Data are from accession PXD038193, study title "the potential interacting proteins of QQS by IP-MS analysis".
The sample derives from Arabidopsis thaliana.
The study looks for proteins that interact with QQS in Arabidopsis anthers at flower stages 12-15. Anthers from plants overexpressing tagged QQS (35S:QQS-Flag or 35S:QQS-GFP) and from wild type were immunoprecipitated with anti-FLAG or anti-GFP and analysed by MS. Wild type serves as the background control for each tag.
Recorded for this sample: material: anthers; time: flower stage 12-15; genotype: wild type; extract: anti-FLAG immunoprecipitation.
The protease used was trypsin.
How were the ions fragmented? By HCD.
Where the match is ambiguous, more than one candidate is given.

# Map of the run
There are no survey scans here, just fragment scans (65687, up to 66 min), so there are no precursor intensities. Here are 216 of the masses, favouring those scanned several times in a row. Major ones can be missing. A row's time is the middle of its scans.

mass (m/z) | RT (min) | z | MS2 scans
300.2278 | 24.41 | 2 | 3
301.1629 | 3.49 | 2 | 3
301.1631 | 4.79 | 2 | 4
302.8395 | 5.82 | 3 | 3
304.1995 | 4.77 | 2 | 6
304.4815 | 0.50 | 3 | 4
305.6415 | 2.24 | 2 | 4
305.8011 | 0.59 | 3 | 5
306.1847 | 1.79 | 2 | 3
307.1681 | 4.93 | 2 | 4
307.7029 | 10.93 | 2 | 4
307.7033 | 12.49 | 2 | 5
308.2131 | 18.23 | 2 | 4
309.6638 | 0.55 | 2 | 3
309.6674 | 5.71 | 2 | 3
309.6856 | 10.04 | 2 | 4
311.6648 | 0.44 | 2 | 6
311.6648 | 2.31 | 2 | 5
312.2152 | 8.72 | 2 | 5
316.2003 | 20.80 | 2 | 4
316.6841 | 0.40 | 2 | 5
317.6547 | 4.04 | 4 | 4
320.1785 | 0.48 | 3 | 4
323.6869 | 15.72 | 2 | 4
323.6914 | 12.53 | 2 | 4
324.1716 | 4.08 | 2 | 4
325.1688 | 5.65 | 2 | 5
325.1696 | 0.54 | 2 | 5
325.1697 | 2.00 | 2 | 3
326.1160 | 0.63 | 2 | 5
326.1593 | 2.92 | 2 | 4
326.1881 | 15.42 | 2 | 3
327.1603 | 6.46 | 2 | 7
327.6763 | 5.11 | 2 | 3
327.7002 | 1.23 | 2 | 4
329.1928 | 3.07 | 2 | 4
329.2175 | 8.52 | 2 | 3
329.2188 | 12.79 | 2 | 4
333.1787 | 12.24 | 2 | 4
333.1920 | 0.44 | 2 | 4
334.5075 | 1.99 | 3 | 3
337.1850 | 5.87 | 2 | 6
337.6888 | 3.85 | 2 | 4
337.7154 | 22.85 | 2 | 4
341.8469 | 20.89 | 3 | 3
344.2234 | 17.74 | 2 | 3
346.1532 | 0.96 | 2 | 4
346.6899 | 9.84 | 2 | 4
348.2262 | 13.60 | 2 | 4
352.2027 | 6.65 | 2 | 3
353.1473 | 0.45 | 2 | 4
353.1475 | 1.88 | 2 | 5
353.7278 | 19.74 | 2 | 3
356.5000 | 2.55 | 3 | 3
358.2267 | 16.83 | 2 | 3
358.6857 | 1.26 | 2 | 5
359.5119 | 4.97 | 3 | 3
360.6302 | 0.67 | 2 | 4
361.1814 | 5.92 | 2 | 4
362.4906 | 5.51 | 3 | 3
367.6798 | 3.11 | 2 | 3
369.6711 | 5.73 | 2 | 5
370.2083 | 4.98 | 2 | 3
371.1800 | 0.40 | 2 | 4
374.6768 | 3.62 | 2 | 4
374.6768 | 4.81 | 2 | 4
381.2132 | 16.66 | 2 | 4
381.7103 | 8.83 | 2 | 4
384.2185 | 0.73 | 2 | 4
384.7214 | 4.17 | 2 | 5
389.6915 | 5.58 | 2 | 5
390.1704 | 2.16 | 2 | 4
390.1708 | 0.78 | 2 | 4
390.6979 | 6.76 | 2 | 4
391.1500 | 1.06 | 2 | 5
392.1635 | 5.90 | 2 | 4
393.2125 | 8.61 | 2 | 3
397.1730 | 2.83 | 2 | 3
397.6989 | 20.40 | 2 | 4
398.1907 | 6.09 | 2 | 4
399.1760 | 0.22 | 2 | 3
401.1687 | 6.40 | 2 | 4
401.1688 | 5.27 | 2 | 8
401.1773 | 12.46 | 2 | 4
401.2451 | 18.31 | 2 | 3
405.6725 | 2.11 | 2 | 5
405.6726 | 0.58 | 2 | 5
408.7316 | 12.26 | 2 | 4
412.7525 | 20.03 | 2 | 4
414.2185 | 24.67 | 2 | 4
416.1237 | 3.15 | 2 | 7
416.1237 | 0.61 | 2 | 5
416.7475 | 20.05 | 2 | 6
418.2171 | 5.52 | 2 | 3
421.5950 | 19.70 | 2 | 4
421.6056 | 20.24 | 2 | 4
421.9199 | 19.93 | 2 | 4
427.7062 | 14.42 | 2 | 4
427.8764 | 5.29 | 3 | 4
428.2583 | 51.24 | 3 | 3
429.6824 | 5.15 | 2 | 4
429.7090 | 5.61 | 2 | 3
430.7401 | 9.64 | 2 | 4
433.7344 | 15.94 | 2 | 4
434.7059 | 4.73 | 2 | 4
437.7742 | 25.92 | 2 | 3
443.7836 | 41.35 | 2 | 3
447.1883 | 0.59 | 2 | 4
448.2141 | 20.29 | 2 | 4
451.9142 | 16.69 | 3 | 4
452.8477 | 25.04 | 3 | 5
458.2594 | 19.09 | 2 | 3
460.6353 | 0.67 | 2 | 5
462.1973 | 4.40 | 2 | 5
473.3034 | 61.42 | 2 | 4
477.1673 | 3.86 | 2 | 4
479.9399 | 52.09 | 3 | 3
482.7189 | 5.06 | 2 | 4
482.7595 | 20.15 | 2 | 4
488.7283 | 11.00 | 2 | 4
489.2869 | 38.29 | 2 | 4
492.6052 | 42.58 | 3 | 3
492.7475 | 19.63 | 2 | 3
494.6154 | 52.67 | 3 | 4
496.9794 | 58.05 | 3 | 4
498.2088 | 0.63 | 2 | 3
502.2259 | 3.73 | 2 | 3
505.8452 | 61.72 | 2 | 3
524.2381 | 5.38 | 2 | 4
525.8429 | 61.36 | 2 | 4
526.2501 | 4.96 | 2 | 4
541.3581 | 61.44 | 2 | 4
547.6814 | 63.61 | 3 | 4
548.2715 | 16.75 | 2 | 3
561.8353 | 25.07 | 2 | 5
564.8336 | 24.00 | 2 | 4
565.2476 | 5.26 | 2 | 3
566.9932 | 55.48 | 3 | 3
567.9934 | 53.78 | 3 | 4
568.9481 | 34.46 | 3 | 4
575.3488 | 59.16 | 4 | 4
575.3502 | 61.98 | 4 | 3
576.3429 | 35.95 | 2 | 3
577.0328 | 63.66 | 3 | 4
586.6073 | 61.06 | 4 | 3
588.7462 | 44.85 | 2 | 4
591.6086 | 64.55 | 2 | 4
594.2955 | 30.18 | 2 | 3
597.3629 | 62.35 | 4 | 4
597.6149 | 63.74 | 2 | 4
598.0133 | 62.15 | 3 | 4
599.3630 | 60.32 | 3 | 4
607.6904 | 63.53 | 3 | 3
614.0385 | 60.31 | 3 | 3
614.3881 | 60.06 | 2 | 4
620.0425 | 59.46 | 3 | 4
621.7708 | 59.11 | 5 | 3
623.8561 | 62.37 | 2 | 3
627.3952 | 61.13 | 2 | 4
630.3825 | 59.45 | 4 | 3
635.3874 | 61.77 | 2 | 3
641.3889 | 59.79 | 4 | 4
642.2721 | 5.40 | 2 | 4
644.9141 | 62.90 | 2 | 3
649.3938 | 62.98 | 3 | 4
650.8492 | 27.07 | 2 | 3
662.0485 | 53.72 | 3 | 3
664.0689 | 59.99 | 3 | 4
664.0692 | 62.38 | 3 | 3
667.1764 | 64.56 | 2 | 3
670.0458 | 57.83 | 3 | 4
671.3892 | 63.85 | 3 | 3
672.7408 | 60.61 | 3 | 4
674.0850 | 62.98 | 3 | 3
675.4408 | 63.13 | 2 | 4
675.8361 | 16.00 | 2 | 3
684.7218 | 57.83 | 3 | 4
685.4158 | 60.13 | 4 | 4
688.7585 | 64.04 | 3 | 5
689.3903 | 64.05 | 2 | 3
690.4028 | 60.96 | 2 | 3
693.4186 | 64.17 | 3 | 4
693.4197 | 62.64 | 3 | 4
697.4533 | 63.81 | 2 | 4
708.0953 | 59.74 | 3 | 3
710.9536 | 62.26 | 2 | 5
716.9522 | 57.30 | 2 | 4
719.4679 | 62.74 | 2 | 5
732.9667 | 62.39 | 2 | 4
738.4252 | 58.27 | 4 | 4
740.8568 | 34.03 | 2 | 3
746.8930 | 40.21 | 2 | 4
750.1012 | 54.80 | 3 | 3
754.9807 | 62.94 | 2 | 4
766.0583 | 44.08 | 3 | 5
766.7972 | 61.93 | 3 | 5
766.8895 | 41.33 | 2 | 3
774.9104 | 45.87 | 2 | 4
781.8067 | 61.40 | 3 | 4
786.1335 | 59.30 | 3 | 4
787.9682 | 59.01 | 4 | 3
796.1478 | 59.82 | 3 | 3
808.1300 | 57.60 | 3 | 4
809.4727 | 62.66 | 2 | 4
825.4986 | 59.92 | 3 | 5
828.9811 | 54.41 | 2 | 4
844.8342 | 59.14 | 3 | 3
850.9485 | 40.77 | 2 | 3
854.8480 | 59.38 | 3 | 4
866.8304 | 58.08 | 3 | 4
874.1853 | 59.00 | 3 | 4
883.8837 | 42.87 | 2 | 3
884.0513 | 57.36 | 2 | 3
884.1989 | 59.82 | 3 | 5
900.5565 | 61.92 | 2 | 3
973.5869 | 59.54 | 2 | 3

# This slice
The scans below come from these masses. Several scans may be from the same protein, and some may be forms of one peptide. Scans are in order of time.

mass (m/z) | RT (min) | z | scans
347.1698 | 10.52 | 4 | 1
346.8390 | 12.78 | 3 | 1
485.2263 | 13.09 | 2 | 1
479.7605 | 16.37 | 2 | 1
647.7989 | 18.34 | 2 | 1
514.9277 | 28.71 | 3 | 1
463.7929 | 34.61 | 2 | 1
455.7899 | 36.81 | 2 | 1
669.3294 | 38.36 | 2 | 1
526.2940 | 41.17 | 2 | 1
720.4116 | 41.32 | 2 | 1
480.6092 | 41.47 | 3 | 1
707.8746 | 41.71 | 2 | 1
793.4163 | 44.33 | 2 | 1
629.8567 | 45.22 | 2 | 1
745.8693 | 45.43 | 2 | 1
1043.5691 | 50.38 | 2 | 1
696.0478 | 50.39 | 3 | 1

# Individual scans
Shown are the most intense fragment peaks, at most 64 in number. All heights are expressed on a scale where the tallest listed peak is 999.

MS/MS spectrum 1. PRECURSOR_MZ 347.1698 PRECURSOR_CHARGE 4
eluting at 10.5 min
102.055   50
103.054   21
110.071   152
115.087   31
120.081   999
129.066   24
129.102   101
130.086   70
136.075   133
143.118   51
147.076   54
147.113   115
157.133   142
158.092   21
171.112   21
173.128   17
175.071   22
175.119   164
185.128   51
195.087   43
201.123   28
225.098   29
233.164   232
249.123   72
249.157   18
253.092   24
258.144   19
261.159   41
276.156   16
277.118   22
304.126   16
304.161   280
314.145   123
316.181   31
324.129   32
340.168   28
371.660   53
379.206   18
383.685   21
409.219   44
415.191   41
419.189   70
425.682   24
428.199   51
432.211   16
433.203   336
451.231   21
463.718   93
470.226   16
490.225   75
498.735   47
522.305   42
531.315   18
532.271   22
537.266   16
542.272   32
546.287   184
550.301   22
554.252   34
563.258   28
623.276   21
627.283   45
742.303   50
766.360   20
What each peak is:
102.055,immonium E
110.071,immonium H
120.081,immonium F
129.102,y1-H2O
130.086,y1-NH3
147.113,y1
233.164,a2
258.144,y2-H2O
261.159,b2
276.156,y2
324.129,internal-EGH
470.226,y7²⁺
490.225,y8-NH3²⁺
498.735,y8²⁺
537.266,y4
554.252,y9-H2O²⁺
563.258,y9²⁺
Peptide: IFEGHQHNFEK
How sure: 99%
Close rivals: none in contention

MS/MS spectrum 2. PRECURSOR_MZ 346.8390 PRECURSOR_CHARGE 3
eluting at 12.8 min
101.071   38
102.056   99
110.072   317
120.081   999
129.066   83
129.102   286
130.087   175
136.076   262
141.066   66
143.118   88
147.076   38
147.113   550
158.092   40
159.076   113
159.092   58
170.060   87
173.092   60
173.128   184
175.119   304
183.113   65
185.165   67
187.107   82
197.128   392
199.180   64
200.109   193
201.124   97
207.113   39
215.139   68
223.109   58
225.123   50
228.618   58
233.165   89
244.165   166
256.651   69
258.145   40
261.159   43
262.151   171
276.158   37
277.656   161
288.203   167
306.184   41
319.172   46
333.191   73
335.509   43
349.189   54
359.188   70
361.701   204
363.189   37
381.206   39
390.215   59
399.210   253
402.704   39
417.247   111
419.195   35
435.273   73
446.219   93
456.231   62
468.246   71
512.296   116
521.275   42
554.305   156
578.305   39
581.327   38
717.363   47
What each peak is:
102.056,immonium E
110.072,immonium H
120.081,immonium F
136.076,immonium Y
158.092,y1-NH3
175.119,y1
207.113,a2
277.656,y4²⁺
288.203,y2
359.188,y5²⁺
402.704,y6²⁺
417.247,y3
446.219,y7²⁺
554.305,y4
717.363,y5
Peptide: FSSYHELR
How sure: 99%
Close rivals: none in contention

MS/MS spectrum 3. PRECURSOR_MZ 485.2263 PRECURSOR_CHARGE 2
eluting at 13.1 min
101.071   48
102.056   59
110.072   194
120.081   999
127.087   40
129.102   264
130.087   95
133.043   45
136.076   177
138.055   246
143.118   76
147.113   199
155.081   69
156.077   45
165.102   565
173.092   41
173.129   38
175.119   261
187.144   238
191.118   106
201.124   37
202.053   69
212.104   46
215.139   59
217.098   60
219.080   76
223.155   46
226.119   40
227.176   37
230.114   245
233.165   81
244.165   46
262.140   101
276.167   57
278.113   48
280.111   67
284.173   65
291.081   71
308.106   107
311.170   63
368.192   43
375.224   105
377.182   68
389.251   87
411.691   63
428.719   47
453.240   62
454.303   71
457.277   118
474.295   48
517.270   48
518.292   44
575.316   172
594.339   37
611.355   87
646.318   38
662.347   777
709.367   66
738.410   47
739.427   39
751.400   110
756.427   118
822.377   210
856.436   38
What each peak is:
102.056,immonium E
120.081,immonium F
133.043,immonium C(cam)
175.119,y1
276.167,y2
280.111,a2
308.106,b2
389.251,y3
411.691,y7²⁺
518.292,y4
575.316,y5
662.347,y6
822.377,y7
Peptide: FC[Carbamidomethyl]SGEITR
How sure: 99%
Close rivals: none in contention

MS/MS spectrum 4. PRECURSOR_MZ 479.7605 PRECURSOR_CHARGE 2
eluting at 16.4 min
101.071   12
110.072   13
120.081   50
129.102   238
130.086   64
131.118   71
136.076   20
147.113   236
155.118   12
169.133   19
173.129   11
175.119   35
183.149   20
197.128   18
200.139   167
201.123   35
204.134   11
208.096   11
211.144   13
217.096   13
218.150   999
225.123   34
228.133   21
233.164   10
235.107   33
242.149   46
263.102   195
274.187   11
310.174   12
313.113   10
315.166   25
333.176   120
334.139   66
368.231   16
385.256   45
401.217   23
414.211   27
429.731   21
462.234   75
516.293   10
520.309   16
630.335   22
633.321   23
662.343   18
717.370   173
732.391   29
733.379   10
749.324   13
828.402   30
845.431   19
What each peak is:
101.071,immonium Q
175.119,y1
225.123,b2-NH3
242.149,b2
368.231,y3-NH3
385.256,y3
414.211,y7-H2O²⁺
516.293,y4
630.335,y5
717.370,y6
828.402,y7-NH3
845.431,y7
Peptide: LQSNMPLR
How sure: 90%
Close rivals: none in contention

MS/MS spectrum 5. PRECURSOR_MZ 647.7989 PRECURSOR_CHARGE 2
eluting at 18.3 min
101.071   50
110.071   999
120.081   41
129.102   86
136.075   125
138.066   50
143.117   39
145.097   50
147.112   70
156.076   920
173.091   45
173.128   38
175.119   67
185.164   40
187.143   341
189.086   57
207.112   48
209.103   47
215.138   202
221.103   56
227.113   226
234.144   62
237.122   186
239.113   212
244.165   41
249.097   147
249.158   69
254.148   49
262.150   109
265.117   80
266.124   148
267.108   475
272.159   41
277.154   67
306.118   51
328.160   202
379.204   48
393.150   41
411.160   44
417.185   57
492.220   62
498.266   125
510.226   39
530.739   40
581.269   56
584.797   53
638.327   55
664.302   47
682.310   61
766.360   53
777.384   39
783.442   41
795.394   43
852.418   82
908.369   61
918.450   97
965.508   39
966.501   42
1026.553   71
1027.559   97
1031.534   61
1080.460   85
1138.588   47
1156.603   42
What each peak is: nothing assigned
Peptide: no peptide assigned

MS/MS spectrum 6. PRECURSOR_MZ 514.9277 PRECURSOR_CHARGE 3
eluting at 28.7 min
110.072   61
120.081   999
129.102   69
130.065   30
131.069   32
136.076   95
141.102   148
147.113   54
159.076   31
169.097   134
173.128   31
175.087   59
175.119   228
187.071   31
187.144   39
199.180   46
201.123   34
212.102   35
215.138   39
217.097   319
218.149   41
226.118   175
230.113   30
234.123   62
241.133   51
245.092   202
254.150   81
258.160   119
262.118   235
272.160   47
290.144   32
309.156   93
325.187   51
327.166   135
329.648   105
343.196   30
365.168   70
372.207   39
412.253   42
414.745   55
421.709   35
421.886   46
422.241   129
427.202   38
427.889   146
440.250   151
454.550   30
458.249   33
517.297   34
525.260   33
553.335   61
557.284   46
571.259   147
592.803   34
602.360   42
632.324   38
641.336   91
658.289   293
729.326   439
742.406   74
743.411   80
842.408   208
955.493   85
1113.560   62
What each peak is:
110.072,immonium H
120.081,immonium F
141.102,internal-PA-CO
159.076,internal-GT
169.097,internal-PA
175.119,y1
187.144,internal-TL-CO
212.102,internal-NP
215.138,internal-TL
226.118,internal-PAG
230.113,internal-AGT
234.123,a2
245.092,b2-NH3
254.150,internal-GTL-H2O
262.118,b2
272.160,internal-GTL
290.144,y2
327.166,internal-PAGT
329.648,y6²⁺
343.196,internal-AGTL
365.168,y7²⁺
421.709,y8²⁺
427.202,y3
427.889,y13³⁺
440.250,internal-PAGTL
553.335,internal-PAGTLI
557.284,y11²⁺
571.259,y5
592.803,y12²⁺
632.324,y13-H2O²⁺
641.336,y13²⁺
658.289,y6
729.326,y7
842.408,y8
955.493,y9
1113.560,y11
Peptide: FNPAGTLIASGSHDR
How sure: 99%
Close rivals: none in contention

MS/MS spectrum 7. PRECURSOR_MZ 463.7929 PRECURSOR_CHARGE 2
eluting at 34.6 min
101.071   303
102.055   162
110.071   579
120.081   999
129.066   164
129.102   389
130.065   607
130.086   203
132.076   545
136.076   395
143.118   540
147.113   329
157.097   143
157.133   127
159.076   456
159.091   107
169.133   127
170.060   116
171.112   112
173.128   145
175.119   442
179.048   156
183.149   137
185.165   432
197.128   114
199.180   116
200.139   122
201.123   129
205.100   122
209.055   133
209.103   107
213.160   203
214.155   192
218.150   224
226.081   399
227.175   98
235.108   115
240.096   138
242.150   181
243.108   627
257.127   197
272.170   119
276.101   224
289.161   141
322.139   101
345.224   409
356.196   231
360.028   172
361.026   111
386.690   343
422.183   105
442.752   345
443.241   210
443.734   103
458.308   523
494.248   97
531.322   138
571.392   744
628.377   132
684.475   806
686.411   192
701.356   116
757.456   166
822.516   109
What each peak is:
101.071,immonium Q
175.119,y1
226.081,b2-NH3
243.108,b2
345.224,y3
356.196,b3
458.308,y4
571.392,y5
684.475,y6
Peptide: NQLLLGIR
How sure: 99%
Close rivals: none in contention

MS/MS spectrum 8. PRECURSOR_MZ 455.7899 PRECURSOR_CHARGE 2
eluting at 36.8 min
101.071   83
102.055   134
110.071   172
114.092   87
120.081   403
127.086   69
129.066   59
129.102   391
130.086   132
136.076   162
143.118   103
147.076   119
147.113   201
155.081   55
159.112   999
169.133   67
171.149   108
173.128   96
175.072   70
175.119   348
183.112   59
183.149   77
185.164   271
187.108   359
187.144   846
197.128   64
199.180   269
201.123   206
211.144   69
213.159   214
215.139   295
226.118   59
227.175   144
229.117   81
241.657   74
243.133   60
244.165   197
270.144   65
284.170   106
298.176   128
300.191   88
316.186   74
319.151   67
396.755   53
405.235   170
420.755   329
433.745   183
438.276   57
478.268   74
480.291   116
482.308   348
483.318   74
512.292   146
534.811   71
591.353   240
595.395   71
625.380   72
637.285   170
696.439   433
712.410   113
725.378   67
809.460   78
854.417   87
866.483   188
What each peak is:
175.119,y1
187.144,a2
197.128,b2-H2O
215.139,b2
241.657,y4²⁺
298.176,b3-H2O
316.186,b3
396.755,y7-NH3²⁺
482.308,y4
595.395,y5
696.439,y6
Peptide: TITLPPLR
How sure: 95%
Close rivals: none in contention

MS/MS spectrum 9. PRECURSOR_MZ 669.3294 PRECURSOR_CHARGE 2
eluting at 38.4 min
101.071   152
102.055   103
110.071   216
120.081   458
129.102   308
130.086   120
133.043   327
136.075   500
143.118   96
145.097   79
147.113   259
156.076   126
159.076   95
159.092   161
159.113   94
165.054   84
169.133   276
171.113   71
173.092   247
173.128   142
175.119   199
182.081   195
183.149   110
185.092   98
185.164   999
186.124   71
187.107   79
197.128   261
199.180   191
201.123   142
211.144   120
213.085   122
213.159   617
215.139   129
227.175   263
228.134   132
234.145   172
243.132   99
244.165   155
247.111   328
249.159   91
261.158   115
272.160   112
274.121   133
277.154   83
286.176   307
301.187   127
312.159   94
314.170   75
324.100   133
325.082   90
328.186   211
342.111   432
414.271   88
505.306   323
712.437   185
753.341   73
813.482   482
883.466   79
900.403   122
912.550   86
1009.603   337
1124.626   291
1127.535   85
What each peak is:
101.071,immonium Q
133.043,immonium C(cam)
136.075,immonium Y
145.097,a2
173.092,b2
182.081,y1
286.176,b3
324.100,y2-H2O
342.111,y2
883.466,b10
Peptide: TALIGGNGAQIC[Carbamidomethyl]Y
How sure: 85%
Close rivals: none in contention

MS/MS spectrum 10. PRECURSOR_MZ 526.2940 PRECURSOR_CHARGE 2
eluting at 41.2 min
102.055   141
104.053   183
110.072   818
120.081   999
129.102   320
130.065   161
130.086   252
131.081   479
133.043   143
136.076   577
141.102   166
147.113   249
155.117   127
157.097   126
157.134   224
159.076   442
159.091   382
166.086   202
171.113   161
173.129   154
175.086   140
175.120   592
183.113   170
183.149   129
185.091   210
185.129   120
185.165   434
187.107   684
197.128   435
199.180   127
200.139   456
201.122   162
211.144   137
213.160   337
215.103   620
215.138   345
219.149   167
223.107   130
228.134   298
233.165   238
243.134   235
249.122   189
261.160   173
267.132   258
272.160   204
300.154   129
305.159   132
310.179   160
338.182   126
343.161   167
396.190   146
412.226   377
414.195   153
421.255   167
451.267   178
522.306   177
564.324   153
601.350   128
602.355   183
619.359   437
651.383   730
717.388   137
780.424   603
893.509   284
What each peak is:
102.055,immonium E
131.081,a2
136.076,immonium Y
159.076,b2
175.120,y1
272.160,b3
338.182,y2
451.267,y3
651.383,y5
780.424,y6
893.509,y7
Peptide: SALESLLYR
How sure: 99%
Close rivals: none in contention

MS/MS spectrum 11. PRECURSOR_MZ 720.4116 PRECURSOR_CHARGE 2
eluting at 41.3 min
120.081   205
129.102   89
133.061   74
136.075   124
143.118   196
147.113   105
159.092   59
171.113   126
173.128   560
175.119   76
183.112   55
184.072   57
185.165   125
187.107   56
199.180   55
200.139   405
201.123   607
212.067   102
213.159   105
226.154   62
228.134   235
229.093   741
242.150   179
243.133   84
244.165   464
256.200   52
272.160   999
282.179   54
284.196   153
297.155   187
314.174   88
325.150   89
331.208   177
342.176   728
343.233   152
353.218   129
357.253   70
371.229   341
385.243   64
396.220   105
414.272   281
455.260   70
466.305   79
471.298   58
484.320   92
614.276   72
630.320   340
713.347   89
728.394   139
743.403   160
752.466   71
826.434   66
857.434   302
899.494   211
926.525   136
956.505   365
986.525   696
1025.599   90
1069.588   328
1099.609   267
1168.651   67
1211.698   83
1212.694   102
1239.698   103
What each peak is:
129.102,y1-H2O
147.113,y1
173.128,a2
183.112,b2-H2O
201.123,b2
226.154,y2-H2O
244.165,y2
272.160,b3
284.196,internal-IAV
343.233,a4
353.218,b4-H2O
357.253,y3
371.229,b4
466.305,b5-H2O
471.298,y4
728.394,y6
857.434,y7
956.505,y8
1069.588,y9
1168.651,y10
1239.698,y11
Peptide: SIAVLVEEQNLPK
How sure: 99%
Close rivals: none in contention
Apparently also in the isolation window: NNLISGVIPSDVGR (2+), giving y1 175.119, b2 229.093, y3 331.208, b3 342.176, b4 455.260, y6 630.320, y7 743.403, y9 899.494, y10 986.525, y11 1099.609, y12 1212.694

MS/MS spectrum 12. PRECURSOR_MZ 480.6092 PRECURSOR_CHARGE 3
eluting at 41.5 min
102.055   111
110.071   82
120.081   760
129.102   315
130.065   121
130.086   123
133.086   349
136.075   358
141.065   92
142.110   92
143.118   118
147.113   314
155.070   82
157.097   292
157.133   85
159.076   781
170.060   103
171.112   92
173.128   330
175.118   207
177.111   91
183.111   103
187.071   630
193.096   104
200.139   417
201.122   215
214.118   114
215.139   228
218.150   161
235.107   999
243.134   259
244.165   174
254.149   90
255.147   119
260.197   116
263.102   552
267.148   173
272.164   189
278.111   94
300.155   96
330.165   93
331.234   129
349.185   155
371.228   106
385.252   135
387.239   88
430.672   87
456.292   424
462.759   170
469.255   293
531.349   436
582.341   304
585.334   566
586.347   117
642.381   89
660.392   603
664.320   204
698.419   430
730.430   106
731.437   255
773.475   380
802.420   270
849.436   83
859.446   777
The same neutral mass as scan 11, at another charge and at about the same time. Shared peaks include that scan's b2, b3, b4, y1 and y2.
What each peak is:
102.055,immonium E
129.102,y1-H2O
130.086,y1-NH3
147.113,y1
173.128,a2
183.111,b2-H2O
201.122,b2
244.165,y2
254.149,b3-H2O
272.164,b3
371.228,b4
Peptide: SIAVLVEEQNLPK
How sure: 90%
Close rivals: none in contention
Apparently also in the isolation window: VGGYIFFR (2+), giving b2 157.097, y1 175.118, b3 214.118, y3 469.255, y4 582.341, y6 802.420, y7 859.446

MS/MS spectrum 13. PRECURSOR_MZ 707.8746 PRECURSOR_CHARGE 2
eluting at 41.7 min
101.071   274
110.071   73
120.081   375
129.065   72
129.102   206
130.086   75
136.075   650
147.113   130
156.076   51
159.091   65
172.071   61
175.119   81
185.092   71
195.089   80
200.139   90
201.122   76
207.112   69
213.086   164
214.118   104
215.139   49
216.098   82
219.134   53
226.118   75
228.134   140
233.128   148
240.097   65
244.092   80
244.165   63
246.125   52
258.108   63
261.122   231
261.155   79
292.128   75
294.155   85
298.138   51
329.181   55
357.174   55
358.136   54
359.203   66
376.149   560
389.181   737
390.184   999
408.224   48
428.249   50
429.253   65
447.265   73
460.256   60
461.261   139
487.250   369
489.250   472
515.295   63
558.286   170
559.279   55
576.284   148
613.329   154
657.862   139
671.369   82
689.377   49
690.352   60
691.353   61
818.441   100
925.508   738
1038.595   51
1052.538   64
What each peak is:
136.075,immonium Y
175.119,y1
185.092,a2
213.086,b2
298.138,internal-PAE
358.136,b3-H2O
359.203,y3
376.149,b3
515.295,y5
925.508,y9
1038.595,y10
Peptide: DPYLPAELGVPSR picked at isotope +1
How sure: 99%
Close rivals: none in contention

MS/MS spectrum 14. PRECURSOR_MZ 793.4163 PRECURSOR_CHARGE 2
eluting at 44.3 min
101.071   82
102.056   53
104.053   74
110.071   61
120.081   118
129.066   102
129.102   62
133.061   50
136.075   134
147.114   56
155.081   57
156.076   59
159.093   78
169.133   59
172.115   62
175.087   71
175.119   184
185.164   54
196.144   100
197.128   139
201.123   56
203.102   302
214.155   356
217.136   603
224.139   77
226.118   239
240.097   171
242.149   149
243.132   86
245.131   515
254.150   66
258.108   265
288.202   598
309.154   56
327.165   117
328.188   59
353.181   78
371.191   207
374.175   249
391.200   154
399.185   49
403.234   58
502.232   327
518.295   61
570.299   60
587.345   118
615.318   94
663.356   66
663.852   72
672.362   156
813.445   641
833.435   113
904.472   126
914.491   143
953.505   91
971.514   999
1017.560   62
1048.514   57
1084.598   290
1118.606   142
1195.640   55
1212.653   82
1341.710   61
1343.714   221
What each peak is:
101.071,immonium Q
102.056,immonium E
104.053,immonium M
175.119,y1
217.136,a2
240.097,internal-EQ-H2O
243.132,internal-LE
245.131,b2
258.108,internal-EQ
288.202,y2
353.181,internal-LEQ-H2O
371.191,internal-LEQ
374.175,b3
399.185,internal-TPEA
502.232,b4
587.345,y5
615.318,b5
813.445,y7
914.491,y8
953.505,y9-H2O
971.514,y9
1084.598,y10
1195.640,y11-NH3
1212.653,y11
1341.710,y12
Peptide: MLEQIGTPEALDLR
How sure: 99%
Close rivals: none in contention
Apparently also in the isolation window: QIPQTLASIDTLER (2+), giving b2 242.149, y4 518.295, y7 833.435, y8 904.472, y9 1017.560, y10 1118.606, y12 1343.714

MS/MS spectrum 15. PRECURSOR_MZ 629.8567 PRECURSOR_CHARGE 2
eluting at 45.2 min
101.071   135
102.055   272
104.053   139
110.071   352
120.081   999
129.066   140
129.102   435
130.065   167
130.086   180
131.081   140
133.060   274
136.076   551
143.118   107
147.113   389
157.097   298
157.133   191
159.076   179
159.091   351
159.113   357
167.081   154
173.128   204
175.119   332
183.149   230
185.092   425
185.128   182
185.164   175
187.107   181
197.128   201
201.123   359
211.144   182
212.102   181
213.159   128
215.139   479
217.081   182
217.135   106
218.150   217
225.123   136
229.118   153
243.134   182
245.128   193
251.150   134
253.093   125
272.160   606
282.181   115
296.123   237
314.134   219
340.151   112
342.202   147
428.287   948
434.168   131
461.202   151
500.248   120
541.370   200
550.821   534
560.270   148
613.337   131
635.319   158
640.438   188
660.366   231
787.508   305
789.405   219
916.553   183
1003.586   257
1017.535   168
What each peak is:
102.055,immonium E
120.081,immonium F
129.102,y1-H2O
130.086,y1-NH3
131.081,a2
147.113,y1
159.076,b2
201.123,y2-NH3
218.150,y2
282.181,internal-PLA
296.123,internal-PSE-H2O
314.134,internal-PSE
428.287,y4
461.202,internal-PSEF
541.370,y5
550.821,y10²⁺
560.270,internal-PSEFV
640.438,y6
787.508,y7
916.553,y8
1003.586,y9
Peptide: ASPSEFVIPLAK
How sure: 99%
Close rivals: none in contention

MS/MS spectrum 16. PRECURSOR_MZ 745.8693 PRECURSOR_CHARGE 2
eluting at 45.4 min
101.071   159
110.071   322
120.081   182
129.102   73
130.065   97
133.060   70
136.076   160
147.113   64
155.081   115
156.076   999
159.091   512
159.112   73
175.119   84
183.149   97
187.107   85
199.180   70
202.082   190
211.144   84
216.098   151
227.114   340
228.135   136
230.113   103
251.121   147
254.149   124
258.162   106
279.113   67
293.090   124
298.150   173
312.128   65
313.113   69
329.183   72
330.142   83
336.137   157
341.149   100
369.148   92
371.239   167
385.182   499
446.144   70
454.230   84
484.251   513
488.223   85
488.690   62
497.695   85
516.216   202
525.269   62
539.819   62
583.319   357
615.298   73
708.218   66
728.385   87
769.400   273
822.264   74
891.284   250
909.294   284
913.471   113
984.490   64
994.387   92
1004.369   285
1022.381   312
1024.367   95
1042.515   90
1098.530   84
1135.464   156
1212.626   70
What each peak is:
101.071,immonium Q
120.081,immonium F
175.119,y1
251.121,a2
279.113,b2
336.137,b3
371.239,y3
728.385,y6
913.471,y8
1042.515,y9
1212.626,y11
Peptide: MFGLEGQLEDPVR
How sure: 90%
Close rivals: none in contention

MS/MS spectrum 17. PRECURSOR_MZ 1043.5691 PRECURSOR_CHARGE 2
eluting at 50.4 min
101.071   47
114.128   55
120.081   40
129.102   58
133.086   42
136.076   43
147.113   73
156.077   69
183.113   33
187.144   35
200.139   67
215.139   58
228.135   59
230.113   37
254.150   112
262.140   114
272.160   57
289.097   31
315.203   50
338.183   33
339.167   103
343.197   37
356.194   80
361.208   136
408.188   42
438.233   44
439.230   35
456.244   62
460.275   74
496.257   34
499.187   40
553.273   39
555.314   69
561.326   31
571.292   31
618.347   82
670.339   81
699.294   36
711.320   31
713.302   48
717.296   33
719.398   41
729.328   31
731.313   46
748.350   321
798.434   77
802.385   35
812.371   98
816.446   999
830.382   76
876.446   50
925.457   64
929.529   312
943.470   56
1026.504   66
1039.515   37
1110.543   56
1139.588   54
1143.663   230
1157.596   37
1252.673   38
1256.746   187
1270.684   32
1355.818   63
What each peak is:
129.102,y1-H2O
147.113,y1
187.144,a2
215.139,b2
230.113,internal-TGA
254.150,b3-H2O
262.140,y2
272.160,b3
315.203,a4
343.197,b4
361.208,y3
439.230,b6-H2O
456.244,internal-PTGTV
460.275,y4
553.273,b8-H2O
555.314,internal-PTGTVV
561.326,y5
618.347,y6
713.302,b9-H2O
719.398,y7
731.313,b9
798.434,y8-H2O
802.385,a10
812.371,b10-H2O
816.446,y8
830.382,b10
925.457,b11-H2O
929.529,y9
943.470,b11
1026.504,b12-H2O
1139.588,b13-H2O
1143.663,y11
1157.596,b13
1252.673,b14-H2O
1256.746,y12
1270.684,b14
1355.818,y13
Peptide: LTGAGGGGC[Carbamidomethyl]VLTLLPTGTVVDK
How sure: 99%
Close rivals: none in contention

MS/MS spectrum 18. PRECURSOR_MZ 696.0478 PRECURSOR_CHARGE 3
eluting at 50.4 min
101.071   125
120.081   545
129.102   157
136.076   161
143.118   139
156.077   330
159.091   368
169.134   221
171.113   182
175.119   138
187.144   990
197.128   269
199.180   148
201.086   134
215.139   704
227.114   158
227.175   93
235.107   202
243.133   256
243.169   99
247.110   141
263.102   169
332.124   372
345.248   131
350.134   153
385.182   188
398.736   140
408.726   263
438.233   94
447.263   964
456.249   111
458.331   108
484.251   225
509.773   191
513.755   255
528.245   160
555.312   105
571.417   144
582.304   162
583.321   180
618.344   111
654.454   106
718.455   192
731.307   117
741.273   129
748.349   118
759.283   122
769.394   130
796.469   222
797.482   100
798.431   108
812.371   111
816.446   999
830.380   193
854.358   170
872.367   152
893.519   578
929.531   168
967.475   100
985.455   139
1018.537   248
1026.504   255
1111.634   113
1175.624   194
The same neutral mass as scan 17, at another charge and at about the same time. Shared peaks include scan 17's b2, b9, b10, y6, y8 and y9.
What each peak is:
129.102,y1-H2O
187.144,a2
197.128,b2-H2O
215.139,b2
408.726,y8²⁺
555.312,internal-PTGTVV
618.344,y6
731.307,b9
798.431,y8-H2O
812.371,b10-H2O
816.446,y8
830.380,b10
929.531,y9
1026.504,b12-H2O
Peptide: LTGAGGGGC[Carbamidomethyl]VLTLLPTGTVVDK
How sure: 90%
Close rivals: none in contention

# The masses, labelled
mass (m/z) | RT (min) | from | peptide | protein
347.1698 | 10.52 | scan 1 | IFEGHQHNFEK | At2g43770 (O22826)
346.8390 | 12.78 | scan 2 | FSSYHELR | ARF6 (or a close relative)
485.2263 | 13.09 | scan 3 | FC[Carbamidomethyl]SGEITR | At5g27450
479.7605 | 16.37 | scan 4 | LQSNMPLR | At5g27450
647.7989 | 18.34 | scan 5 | unknown | -
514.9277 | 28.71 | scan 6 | FNPAGTLIASGSHDR | At2g43770 (O22826)
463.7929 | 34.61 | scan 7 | NQLLLGIR | ARF6
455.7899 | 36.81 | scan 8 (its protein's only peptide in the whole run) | TITLPPLR | hypothetical protein (A0A7G2DV10) (rests on one peptide)
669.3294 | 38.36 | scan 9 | TALIGGNGAQIC[Carbamidomethyl]Y | At5g27450
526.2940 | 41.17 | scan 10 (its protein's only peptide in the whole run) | SALESLLYR | PAP21 (rests on one peptide)
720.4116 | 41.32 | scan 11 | SIAVLVEEQNLPK | At5g27450
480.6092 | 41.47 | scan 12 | SIAVLVEEQNLPK | At5g27450
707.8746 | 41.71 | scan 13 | DPYLPAELGVPSR picked at isotope +1 | ARF6
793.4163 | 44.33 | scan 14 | MLEQIGTPEALDLR | Transaldolase (A0A654G0W2)
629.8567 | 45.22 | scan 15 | ASPSEFVIPLAK | ARF6
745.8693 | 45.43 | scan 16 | MFGLEGQLEDPVR | ARF6
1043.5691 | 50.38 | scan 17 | LTGAGGGGC[Carbamidomethyl]VLTLLPTGTVVDK | At5g27450
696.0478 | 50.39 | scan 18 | LTGAGGGGC[Carbamidomethyl]VLTLLPTGTVVDK | At5g27450

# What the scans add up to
- Scans 1 and 6: 2 peptides of At2g43770 (At2g43770, O22826). These scans cover residues 61-75 and 263-273 of its 343 residues.
- Scans 2, 7, 13, 15 and 16: 5 peptides of Auxin response factor 6 (ARF6, Q9ZTX8). These scans cover residues 111-123, 221-228, 273-284, 816-823 and 829-841 of its 935 residues. 1 of the peptides could also come from a close relative.
- Scans 3, 4, 9, 11, 12, 17 and 18: 5 peptides of Mevalonate kinase (At5g27450, P46086). These scans cover residues 95-107, 216-231, 331-352 and 366-378 of its 378 residues.